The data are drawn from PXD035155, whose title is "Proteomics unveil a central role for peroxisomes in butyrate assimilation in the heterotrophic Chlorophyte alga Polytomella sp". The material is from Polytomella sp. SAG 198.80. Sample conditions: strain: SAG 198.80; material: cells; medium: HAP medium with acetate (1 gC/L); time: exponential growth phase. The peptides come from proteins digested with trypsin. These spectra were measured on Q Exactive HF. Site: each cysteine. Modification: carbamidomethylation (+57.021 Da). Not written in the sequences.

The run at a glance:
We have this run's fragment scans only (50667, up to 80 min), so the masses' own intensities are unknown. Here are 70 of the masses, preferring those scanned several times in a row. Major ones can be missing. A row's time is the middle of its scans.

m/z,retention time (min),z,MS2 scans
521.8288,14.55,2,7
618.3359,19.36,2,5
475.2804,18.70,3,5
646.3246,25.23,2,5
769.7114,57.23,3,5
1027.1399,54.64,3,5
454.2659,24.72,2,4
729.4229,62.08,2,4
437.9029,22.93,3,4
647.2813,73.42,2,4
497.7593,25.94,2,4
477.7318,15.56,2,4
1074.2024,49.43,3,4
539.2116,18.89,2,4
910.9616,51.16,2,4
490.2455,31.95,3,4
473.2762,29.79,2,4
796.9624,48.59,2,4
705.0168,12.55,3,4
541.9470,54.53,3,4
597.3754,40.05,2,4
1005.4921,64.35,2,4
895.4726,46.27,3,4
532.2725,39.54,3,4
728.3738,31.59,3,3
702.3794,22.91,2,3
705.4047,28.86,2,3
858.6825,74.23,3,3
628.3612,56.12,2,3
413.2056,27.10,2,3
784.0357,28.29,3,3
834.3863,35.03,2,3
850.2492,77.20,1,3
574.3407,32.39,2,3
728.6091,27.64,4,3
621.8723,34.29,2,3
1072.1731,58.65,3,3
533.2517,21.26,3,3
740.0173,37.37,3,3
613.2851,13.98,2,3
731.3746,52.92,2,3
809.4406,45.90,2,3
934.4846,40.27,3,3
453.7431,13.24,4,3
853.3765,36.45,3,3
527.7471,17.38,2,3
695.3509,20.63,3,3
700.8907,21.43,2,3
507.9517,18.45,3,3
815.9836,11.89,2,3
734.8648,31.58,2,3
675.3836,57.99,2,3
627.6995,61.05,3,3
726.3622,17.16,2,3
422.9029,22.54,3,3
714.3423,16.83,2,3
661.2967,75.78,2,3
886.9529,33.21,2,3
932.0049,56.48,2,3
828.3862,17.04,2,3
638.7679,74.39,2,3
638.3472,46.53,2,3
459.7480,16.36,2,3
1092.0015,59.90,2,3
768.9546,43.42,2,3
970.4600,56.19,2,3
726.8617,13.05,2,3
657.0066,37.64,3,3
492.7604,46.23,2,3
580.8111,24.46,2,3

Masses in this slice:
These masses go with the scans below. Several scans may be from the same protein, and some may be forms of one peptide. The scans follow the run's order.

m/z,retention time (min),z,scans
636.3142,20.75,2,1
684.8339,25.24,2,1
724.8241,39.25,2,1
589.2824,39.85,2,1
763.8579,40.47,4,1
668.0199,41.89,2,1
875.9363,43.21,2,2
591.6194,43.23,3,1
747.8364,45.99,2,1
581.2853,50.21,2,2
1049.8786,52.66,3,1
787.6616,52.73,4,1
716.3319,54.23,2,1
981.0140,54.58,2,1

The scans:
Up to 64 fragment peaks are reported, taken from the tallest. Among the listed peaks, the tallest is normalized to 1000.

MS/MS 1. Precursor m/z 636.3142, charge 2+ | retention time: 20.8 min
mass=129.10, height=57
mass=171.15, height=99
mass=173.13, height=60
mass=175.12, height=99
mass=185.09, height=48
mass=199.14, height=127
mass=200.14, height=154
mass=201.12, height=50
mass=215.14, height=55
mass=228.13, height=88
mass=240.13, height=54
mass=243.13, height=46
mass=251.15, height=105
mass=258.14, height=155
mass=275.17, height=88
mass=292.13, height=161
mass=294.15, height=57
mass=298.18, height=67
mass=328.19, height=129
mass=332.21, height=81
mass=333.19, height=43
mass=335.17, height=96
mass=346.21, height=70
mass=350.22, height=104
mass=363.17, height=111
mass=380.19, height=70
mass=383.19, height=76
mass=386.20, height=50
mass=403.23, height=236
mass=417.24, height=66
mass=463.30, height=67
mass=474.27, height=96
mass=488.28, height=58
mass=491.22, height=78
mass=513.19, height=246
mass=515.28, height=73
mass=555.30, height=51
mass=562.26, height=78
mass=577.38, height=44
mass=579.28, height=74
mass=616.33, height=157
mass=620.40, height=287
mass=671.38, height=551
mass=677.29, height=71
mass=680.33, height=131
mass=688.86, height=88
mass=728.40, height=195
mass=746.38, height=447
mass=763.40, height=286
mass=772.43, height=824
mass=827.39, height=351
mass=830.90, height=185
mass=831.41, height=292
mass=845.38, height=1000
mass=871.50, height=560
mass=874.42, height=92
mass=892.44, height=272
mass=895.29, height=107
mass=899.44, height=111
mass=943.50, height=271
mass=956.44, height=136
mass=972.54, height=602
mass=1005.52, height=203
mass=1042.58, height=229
Peaks accounted for: y2 +WK (333.19), y4 +ND (562.26), y5 +D (677.29), y7 +PA (845.38), b2 +VV (199.14), b3 +E (328.19), y1-H2O (129.10), a2 (171.15)
Top hit: VVEVPADNDWK - probable
Source protein: Ribosome biogenesis protein NSA1 (PPAR00522_LOCUS5335, A0A7S0UTP7, Polytomella parva)

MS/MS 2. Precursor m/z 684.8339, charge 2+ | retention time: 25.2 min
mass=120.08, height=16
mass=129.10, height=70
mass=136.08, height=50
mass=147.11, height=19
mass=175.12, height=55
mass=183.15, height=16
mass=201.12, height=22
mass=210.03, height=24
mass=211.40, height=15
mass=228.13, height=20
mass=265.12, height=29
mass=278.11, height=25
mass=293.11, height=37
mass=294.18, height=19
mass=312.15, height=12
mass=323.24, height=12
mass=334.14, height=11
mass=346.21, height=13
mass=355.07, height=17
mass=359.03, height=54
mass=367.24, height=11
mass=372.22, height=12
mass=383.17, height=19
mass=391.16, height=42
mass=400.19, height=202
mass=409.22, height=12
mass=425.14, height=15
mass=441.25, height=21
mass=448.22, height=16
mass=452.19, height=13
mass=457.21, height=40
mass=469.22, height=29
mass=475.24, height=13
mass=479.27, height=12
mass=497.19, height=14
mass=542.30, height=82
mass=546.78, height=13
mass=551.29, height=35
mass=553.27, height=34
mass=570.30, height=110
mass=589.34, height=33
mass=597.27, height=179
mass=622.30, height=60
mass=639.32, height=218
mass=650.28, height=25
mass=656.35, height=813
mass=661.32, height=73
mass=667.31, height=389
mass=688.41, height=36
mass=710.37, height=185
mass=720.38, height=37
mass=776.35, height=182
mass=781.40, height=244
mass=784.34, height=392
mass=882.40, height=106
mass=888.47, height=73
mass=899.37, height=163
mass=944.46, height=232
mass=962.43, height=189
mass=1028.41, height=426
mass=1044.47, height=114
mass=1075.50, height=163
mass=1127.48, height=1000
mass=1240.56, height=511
Peaks accounted for: y1 +R (175.12), y3 +YM (469.22), y5 +WE (784.34), y6 +D (899.37), y7 +E (1028.41), y8 +V (1127.48), y9 +L (1240.56), y3-NH3 (452.19), b3-H2O (323.24), imm Y (136.08)
Top hit: KLVEDWEYMR - confident
Source protein: V-type proton ATPase subunit (PPAR00522_LOCUS22465, A0A7S0VQI3, Polytomella parva)

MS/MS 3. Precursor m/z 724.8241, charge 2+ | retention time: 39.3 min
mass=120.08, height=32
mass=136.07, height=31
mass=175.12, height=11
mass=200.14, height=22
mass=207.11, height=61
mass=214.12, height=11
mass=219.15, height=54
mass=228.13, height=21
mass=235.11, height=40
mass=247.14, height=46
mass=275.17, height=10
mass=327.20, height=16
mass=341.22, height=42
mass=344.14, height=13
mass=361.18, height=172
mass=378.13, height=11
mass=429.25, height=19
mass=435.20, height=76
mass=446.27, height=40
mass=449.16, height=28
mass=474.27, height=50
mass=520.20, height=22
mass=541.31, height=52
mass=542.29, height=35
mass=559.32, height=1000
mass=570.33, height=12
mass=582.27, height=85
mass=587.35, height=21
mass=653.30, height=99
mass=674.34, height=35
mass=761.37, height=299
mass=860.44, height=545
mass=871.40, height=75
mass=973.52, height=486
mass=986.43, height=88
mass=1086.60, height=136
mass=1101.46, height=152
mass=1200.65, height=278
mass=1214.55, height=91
Peaks accounted for: y2 +QK (275.17), y3 +C (435.20), y4 +F (582.27), y5 +A (653.30), y7 +FA (871.40), y8 +D (986.43), y9 +D (1101.46), y10 +L (1214.55), b2 +AY (235.11), a2 (207.11), imm F (120.08), imm Y (136.07)
Top hit: AYLDDFAAFCQK - confident
Source protein: V-type proton ATPase subunit (PPAR00522_LOCUS22465, A0A7S0VQI3, Polytomella parva)

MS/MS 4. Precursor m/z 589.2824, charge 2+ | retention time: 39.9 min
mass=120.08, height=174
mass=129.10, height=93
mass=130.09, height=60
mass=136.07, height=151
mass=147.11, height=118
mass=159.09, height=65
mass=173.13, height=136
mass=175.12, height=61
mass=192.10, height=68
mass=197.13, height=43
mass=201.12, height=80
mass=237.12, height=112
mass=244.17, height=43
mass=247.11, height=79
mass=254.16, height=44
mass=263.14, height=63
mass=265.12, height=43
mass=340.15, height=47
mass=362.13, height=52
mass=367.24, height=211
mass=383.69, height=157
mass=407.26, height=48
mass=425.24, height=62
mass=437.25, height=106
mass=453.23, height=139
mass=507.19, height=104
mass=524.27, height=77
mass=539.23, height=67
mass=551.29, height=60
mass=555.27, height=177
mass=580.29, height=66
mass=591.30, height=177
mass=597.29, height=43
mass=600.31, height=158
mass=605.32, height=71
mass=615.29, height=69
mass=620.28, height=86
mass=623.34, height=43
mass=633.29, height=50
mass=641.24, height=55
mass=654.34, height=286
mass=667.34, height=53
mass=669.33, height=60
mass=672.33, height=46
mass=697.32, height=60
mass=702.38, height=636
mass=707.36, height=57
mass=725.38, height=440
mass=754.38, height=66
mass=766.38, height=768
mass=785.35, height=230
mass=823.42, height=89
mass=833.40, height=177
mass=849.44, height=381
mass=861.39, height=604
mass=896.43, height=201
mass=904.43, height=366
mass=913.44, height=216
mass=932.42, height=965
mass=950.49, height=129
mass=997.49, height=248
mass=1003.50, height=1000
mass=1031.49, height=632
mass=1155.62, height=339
Peaks accounted for: y1 +K (147.11), y3 +FL (407.26), y5 +M[Oxidation]D (669.33), y6 +P (766.38), y6++ (383.69), y7 +F (913.44), b2 +YT (265.12), y1-H2O (129.10), y1-NH3 (130.09), y5-CH4SO (605.32), y6-CH4SO (702.38), y7-CH4SO (849.44), y8-CH4SO (950.49), b2-H2O (247.11), a2 (237.12), imm F (120.08), imm Y (136.07)
Top hit: YTFPM[Oxidation]DFLK - confident
Source protein: GMP phosphodiesterase delta subunit domain-containing protein (PPAR00522_LOCUS244, A0A7S0UIK8, Polytomella parva)

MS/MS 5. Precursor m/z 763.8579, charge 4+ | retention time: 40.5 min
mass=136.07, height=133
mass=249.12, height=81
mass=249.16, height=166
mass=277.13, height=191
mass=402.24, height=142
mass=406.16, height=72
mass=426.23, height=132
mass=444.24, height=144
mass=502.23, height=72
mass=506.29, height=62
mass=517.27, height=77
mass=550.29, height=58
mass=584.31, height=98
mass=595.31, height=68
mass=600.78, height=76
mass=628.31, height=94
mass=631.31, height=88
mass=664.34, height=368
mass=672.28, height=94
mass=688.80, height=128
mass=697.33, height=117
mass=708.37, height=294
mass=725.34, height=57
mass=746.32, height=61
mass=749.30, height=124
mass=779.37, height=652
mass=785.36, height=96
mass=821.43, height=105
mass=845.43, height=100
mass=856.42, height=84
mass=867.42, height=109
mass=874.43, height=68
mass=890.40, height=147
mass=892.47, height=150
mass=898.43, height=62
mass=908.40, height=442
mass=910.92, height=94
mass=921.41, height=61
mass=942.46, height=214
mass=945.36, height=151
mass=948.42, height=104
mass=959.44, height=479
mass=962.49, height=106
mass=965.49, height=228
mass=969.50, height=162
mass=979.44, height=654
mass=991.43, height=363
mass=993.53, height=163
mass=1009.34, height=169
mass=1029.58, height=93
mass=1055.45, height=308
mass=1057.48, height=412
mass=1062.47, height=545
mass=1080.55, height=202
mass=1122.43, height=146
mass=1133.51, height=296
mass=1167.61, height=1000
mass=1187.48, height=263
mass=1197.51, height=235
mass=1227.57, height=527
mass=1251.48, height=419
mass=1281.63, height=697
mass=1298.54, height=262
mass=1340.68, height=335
Peaks accounted for: y3 +QVR (402.24), y4 +D (517.27), y5 +F (664.34), y6 +D (779.37), y7 +E (908.40), y8 +A (979.44), y10 +AM[Oxidation] (1197.51), y17++ (991.43), y7-H2O (890.40), y9-CH4SO (1062.47), y10-CH4SO (1133.51), y17-CH4SO++ (959.44), a2 (249.16), int PHGHNE (672.28), imm Y (136.07)
Top hit: LYSNFGLLYPHGHNELAM[Oxidation]AEDFDQVR - probable
Source protein: V-type proton ATPase subunit (PPAR00522_LOCUS22465, A0A7S0VQI3, Polytomella parva)

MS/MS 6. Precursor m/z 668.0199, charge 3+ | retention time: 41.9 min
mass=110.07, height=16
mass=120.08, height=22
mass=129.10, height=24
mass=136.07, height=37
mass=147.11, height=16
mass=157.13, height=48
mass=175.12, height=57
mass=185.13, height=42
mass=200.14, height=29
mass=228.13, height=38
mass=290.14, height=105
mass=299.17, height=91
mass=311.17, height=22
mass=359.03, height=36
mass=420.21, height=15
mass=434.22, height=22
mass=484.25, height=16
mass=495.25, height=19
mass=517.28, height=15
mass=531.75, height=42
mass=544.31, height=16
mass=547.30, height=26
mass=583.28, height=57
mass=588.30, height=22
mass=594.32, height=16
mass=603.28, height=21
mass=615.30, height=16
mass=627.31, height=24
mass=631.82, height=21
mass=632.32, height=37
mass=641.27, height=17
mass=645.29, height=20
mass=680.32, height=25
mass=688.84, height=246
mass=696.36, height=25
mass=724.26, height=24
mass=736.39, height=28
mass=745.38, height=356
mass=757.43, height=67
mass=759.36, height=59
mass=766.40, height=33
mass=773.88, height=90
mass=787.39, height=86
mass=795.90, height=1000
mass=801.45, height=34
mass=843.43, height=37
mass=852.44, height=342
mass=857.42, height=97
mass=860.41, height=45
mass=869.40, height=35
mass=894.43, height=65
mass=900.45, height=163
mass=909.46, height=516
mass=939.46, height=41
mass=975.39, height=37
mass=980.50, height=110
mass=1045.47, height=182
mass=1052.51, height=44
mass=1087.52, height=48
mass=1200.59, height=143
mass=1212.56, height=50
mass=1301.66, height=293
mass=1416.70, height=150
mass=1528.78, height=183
Peaks accounted for: y1 +R (175.12), y2 +D (290.14), y9++ (531.75), y10++ +I (588.30), y11++ +S (631.82), y12++ +N (688.84), y13++ +L (745.38), y14++ +T (795.90), y15++ +I (852.44), y16++ +N (909.46), b2 +AL (185.13), b3 +N (299.17), y5-NH3 (645.29), y12-NH3++ (680.32), y14-NH3++ (787.39), a2 (157.13), int LN-CO (200.14), int LN (228.13)
Top hit: ALNITLNSIGTELTRDDR - confident
Source protein: V-type proton ATPase subunit (PPAR00522_LOCUS22465, A0A7S0VQI3, Polytomella parva)

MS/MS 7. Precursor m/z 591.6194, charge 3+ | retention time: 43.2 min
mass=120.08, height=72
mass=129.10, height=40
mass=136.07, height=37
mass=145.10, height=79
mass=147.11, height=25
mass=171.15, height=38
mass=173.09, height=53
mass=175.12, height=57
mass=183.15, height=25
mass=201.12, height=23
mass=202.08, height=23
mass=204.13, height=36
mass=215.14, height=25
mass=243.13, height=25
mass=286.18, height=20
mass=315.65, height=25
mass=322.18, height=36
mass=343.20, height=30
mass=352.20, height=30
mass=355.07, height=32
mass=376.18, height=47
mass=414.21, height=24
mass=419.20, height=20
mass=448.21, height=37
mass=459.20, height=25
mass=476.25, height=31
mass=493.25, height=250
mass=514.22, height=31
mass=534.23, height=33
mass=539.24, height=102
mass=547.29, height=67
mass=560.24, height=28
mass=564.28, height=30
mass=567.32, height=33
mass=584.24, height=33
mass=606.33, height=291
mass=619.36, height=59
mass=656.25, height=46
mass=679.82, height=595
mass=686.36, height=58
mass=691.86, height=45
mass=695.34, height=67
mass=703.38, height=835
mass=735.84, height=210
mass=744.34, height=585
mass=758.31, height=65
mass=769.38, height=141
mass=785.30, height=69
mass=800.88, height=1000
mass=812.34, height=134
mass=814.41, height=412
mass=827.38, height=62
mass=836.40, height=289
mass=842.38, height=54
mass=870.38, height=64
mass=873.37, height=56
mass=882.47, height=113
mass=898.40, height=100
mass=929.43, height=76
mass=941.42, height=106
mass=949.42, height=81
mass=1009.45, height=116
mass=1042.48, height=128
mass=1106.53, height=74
Peaks accounted for: y1 +R (175.12), y2 +F (322.18), y4 +GN (493.25), y5 +L (606.33), y6 +P (703.38), y6++ (352.20), y13++ (744.34), y14++ +L (800.88), y15++ +A (836.40), b2 +TA (173.09), b3 +L (286.18), b8 (827.38), b9 +N (941.42), y3-NH3 (419.20), y6-NH3 (686.36), y7-H2O (814.41), y8-NH3 (929.43), y13-NH3++ (735.84), a2 (145.10), imm F (120.08)
Top hit: TALEFSVGNEPLGNFR + a sodium ion in place of a proton (+21.982 Da) (site open) - probable
Source protein: GMP phosphodiesterase delta subunit domain-containing protein (PPAR00522_LOCUS244, A0A7S0UIK8, Polytomella parva)

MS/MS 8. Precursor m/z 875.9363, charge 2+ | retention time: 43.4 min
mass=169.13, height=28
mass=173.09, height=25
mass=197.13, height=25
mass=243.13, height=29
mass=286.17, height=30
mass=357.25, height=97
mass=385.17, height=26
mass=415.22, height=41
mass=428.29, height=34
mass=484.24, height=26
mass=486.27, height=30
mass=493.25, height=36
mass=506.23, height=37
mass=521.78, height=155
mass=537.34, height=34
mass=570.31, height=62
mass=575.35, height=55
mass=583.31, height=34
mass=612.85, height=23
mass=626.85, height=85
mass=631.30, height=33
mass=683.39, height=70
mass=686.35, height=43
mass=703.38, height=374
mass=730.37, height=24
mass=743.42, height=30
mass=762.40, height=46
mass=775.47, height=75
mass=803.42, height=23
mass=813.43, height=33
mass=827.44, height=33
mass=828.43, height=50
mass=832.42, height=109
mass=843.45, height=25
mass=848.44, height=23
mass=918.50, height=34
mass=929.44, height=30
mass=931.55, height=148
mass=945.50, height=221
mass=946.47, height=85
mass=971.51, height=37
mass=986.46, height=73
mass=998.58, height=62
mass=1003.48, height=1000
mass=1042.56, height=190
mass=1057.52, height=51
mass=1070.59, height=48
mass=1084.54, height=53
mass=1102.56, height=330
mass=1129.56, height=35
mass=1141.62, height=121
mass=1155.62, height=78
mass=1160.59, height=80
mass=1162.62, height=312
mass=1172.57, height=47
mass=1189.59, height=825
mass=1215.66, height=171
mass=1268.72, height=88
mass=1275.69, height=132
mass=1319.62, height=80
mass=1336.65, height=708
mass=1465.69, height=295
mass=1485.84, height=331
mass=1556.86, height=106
Against scan 7, the neutral mass is about 21.98 Da lighter. Shared peaks include that scan's b2, b3, y4 and y6.
Peaks accounted for: y4 (493.25), y6 +PL (703.38), y7 +E (832.42), y8 +N (946.47), y9 +G (1003.48), y10 +V (1102.56), y11 +S (1189.59), y12 +F (1336.65), y13 +E (1465.69), b2 +TA (173.09), b3 +L (286.17), b4 +E (415.22), y6-NH3 (686.35), y8-NH3 (929.44), y9-NH3 (986.46), y10-H2O (1084.54), y11-NH3 (1172.57), y12-NH3 (1319.62), b6-H2O (631.30), b7-H2O (730.37), int LE (243.13)
Top hit: TALEFSVGNEPLGNFR - confident
Source protein: GMP phosphodiesterase delta subunit domain-containing protein (PPAR00522_LOCUS244, A0A7S0UIK8, Polytomella parva)

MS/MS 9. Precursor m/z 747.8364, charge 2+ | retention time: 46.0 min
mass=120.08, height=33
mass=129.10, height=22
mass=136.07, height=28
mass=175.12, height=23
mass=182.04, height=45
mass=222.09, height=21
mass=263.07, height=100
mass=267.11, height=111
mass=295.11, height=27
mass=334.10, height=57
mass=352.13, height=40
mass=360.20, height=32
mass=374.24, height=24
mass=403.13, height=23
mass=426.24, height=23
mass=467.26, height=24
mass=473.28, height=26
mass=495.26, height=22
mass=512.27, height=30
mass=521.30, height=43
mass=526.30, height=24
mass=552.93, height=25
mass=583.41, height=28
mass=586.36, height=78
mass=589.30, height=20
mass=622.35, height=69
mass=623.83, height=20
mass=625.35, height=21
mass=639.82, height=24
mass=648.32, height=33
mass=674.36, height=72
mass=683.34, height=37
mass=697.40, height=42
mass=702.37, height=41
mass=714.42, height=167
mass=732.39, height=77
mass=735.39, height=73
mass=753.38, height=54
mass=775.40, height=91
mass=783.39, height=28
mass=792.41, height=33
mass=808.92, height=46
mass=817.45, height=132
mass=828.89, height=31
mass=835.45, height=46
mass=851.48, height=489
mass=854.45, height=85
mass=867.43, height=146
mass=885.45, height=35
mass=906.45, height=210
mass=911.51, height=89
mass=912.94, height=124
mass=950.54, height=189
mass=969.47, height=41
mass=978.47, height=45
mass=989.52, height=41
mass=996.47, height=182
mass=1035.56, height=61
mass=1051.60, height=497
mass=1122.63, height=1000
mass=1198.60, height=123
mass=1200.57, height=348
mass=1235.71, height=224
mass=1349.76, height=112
Peaks accounted for: y3 +NIK (374.24), y4 +F (521.30), y5 +T (622.35), y6 +M (753.38), y7 +N (867.43), y8 +E (996.47), y10 +GF (1200.57), b2 +MY (295.11), b3 +G (352.13), y1-H2O (129.10), y8-H2O (978.47), a2 (267.11), imm F (120.08), imm Y (136.07)
Top hit: MYGFENMTFNIK - confident
Source protein: V-type proton ATPase subunit (PPAR00522_LOCUS22465, A0A7S0VQI3, Polytomella parva)

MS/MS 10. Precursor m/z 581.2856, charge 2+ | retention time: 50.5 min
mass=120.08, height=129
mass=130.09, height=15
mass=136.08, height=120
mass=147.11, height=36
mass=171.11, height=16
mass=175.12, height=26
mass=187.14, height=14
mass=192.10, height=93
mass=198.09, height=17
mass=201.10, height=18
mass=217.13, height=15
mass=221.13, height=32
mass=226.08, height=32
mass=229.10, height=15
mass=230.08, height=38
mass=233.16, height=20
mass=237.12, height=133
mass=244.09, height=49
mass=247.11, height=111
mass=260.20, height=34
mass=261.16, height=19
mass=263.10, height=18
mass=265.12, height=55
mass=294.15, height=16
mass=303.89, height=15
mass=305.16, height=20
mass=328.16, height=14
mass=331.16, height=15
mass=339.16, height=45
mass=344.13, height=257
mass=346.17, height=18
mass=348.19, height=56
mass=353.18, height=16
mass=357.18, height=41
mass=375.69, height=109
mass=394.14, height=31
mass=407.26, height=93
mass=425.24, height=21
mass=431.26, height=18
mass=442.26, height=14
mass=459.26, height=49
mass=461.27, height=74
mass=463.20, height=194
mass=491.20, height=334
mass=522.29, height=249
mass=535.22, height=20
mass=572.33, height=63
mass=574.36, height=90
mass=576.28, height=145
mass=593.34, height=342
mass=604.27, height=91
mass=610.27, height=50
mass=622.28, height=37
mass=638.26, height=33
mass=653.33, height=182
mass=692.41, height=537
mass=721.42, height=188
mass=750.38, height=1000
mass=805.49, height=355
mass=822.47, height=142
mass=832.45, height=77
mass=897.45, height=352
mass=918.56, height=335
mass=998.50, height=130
Against scan 4, this peptide measures about 15.99 Da lighter. The peaks in common include that scan's b2, y1 and y3. Moved by the same mass, divided by the ion's charge: that scan's y5 to 653.33, y6 to 750.38, y6++ to 375.69, y7 to 897.45.
Peaks accounted for: y1 +K (147.11), y2 +L (260.20), y3 +F (407.26), y4 +D (522.29), y5 +M (653.33), y6 +P (750.38), y6++ (375.69), y7 +F (897.45), y8 +T (998.50), b2 +YT (265.12), y1-NH3 (130.09), b2-H2O (247.11), a2 (237.12), int TFP-H2O (328.16), int PMD (344.13), int TFP (346.17), int MDF (394.14), int FPMD (491.20), int PMDFL (604.27), imm F (120.08), imm Y (136.08)
Top hit: YTFPMDFLK - confident
Source protein: GMP phosphodiesterase delta subunit domain-containing protein (PPAR00522_LOCUS244, A0A7S0UIK8, Polytomella parva)

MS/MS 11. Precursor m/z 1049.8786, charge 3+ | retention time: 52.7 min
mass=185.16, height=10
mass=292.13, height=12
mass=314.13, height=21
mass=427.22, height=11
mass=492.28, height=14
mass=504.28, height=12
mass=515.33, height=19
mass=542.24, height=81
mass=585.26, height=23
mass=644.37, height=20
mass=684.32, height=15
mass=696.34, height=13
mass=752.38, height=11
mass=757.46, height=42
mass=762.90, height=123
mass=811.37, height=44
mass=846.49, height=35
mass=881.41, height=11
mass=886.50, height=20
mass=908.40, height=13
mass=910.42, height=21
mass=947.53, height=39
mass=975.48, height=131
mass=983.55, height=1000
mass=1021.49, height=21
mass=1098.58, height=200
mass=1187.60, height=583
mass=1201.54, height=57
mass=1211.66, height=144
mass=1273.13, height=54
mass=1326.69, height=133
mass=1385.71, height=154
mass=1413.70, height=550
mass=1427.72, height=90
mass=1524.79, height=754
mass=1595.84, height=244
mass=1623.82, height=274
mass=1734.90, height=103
Peaks accounted for: y4 (515.33), y5 +E (644.37), y6 +I (757.46), y7 +E (886.50), y8 +P (983.55), y8++ (492.28), y9 +D (1098.58), y10 +L (1211.66), y11 +D (1326.69), y12 +T (1427.72), y13 +P (1524.79), y13++ (762.90), y15 +PL (1734.90), y22++ (1273.13), b4 (504.28), b7 +VSR (846.49), b10 +EPD (1187.60), b12 +PE (1413.70), b14 +PL (1623.82), a2 (185.16), a12 (1385.71), a14 (1595.84), int YQ (292.13), int PTD (314.13), int LPTD (427.22), int PTDLD (542.24)
Top hit: VIYQVSREPDPEPLPTDLDPEIENLIR - confident
Source protein: GMP phosphodiesterase delta subunit domain-containing protein (PPAR00522_LOCUS244, A0A7S0UIK8, Polytomella parva)

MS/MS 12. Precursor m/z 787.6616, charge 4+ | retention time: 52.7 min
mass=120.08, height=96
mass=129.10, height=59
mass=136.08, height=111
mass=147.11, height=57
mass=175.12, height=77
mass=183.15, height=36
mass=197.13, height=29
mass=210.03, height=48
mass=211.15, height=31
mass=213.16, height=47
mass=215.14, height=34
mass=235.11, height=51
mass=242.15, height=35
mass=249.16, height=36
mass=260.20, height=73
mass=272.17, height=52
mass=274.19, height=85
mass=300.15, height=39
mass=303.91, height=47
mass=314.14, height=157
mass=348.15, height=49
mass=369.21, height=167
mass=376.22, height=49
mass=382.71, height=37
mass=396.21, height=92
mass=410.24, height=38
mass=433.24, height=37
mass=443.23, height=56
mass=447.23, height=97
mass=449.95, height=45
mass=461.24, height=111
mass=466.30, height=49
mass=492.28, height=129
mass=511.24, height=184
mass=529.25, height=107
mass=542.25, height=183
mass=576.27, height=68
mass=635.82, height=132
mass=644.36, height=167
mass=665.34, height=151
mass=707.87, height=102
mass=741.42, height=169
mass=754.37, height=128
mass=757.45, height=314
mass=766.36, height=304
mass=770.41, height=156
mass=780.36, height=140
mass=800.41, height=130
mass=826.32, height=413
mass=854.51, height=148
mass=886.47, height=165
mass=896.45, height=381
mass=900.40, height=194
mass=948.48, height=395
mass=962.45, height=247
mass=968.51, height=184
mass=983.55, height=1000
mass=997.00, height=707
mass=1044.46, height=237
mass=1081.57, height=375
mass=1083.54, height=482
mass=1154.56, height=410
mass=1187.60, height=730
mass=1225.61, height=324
Same neutral mass as scan 11, in a different charge state and at about the same time. Recurring here: scan 11's b10, y5, y6, y8 and y8++.
Peaks accounted for: y1 +R (175.12), y5 (644.36), y6 +I (757.45), y8 +PE (983.55), y8++ (492.28), b2 +VI (213.16), b3 +Y (376.22), b10 (1187.60), int PTDLD (542.25), imm Y (136.08)
Top hit: VIYQVSREPDPEPLPTDLDPEIENLIR - probable
Source protein: GMP phosphodiesterase delta subunit domain-containing protein (PPAR00522_LOCUS244, A0A7S0UIK8, Polytomella parva)

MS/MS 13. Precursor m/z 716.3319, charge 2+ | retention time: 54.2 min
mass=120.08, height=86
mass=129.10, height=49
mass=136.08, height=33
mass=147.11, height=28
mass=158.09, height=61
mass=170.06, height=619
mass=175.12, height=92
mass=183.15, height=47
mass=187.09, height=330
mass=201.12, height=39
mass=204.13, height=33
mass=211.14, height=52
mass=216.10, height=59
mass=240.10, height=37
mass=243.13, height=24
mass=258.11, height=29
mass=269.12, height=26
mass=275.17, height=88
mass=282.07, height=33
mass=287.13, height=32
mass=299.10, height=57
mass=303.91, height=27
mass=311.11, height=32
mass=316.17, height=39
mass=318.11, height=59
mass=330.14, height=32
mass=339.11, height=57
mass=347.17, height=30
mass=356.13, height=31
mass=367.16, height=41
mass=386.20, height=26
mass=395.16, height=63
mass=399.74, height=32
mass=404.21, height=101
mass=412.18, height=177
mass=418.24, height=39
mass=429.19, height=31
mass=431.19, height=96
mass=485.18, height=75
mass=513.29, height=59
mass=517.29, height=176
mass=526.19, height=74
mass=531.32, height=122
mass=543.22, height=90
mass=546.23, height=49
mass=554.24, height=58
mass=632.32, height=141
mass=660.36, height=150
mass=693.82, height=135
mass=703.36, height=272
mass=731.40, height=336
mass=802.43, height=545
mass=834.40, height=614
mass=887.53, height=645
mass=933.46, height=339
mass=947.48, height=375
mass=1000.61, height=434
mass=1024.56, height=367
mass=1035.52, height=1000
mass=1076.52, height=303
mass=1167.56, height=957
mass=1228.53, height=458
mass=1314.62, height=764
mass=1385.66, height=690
Peaks accounted for: no assignments
Top hit: unassigned

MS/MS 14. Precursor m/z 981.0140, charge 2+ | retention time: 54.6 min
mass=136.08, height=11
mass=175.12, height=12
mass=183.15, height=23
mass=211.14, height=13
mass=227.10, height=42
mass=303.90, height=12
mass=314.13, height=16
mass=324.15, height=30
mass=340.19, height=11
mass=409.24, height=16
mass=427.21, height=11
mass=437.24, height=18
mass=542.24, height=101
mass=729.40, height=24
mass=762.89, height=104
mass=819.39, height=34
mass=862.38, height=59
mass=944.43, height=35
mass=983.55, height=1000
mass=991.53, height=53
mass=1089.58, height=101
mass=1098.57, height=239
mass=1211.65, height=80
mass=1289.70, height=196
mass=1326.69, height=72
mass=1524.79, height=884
Compared with scan 11, the neutral mass is about 1186.60 Da lighter. The peaks in common include scan 11's y8, y9, y10, y11, y13 and y13++. Shifted by that mass: scan 11's b12 to 227.10 (b2 here).
Peaks accounted for: y1 +R (175.12), y8 (983.55), y9 +D (1098.57), y10 +L (1211.65), y11 +D (1326.69), y13 +PT (1524.79), y13++ (762.89), b2 +PE (227.10), b3 +P (324.15), b4 +L (437.24), a4 (409.24), int PL-CO (183.15), int PL (211.14), int PTD (314.13), int EPL (340.19), int LPTD (427.21), int PTDLD (542.24)
Top hit: PEPLPTDLDPEIENLIR - confident
Source protein: GMP phosphodiesterase delta subunit domain-containing protein (PPAR00522_LOCUS244, A0A7S0UIK8, Polytomella parva)

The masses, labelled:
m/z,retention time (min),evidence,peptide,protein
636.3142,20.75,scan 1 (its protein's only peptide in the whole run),VVEVPADNDWK,Ribosome biogenesis protein NSA1 (A0A7S0UTP7) (rests on one peptide)
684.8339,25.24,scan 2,KLVEDWEYMR,V-type proton ATPase subunit (A0A7S0VQI3)
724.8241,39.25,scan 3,AYLDDFAAFCQK,V-type proton ATPase subunit (A0A7S0VQI3)
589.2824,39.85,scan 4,YTFPM[Oxidation]DFLK,GMP phosphodiesterase delta subunit domain-containing protein (A0A7S0UIK8)
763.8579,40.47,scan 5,LYSNFGLLYPHGHNELAM[Oxidation]AEDFDQVR,V-type proton ATPase subunit (A0A7S0VQI3)
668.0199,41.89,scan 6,ALNITLNSIGTELTRDDR,V-type proton ATPase subunit (A0A7S0VQI3)
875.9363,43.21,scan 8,TALEFSVGNEPLGNFR,GMP phosphodiesterase delta subunit domain-containing protein (A0A7S0UIK8)
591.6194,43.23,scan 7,TALEFSVGNEPLGNFR + a sodium ion in place of a proton (+21.982 Da) (site open),GMP phosphodiesterase delta subunit domain-containing protein (A0A7S0UIK8)
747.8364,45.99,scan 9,MYGFENMTFNIK,V-type proton ATPase subunit (A0A7S0VQI3)
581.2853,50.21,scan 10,YTFPMDFLK,GMP phosphodiesterase delta subunit domain-containing protein (A0A7S0UIK8)
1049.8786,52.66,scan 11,VIYQVSREPDPEPLPTDLDPEIENLIR,GMP phosphodiesterase delta subunit domain-containing protein (A0A7S0UIK8)
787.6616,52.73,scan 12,VIYQVSREPDPEPLPTDLDPEIENLIR,GMP phosphodiesterase delta subunit domain-containing protein (A0A7S0UIK8)
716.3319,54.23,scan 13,unknown,-
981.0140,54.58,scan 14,PEPLPTDLDPEIENLIR,GMP phosphodiesterase delta subunit domain-containing protein (A0A7S0UIK8)

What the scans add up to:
- Scans 2, 3, 5, 6 and 9: 5 peptides of V-type proton ATPase subunit (PPAR00522_LOCUS22465, A0A7S0VQI3, Polytomella parva). These scans cover residues 8-19, 84-93, 195-206, 227-244 and 247-272 of its 322 residues.
- Scans 4, 7, 8, 10, 11, 12 and 14: 4 peptides of GMP phosphodiesterase delta subunit domain-containing protein (PPAR00522_LOCUS244, A0A7S0UIK8, Polytomella parva). These scans cover residues 50-76, 80-88 and 94-109 of its 186 residues.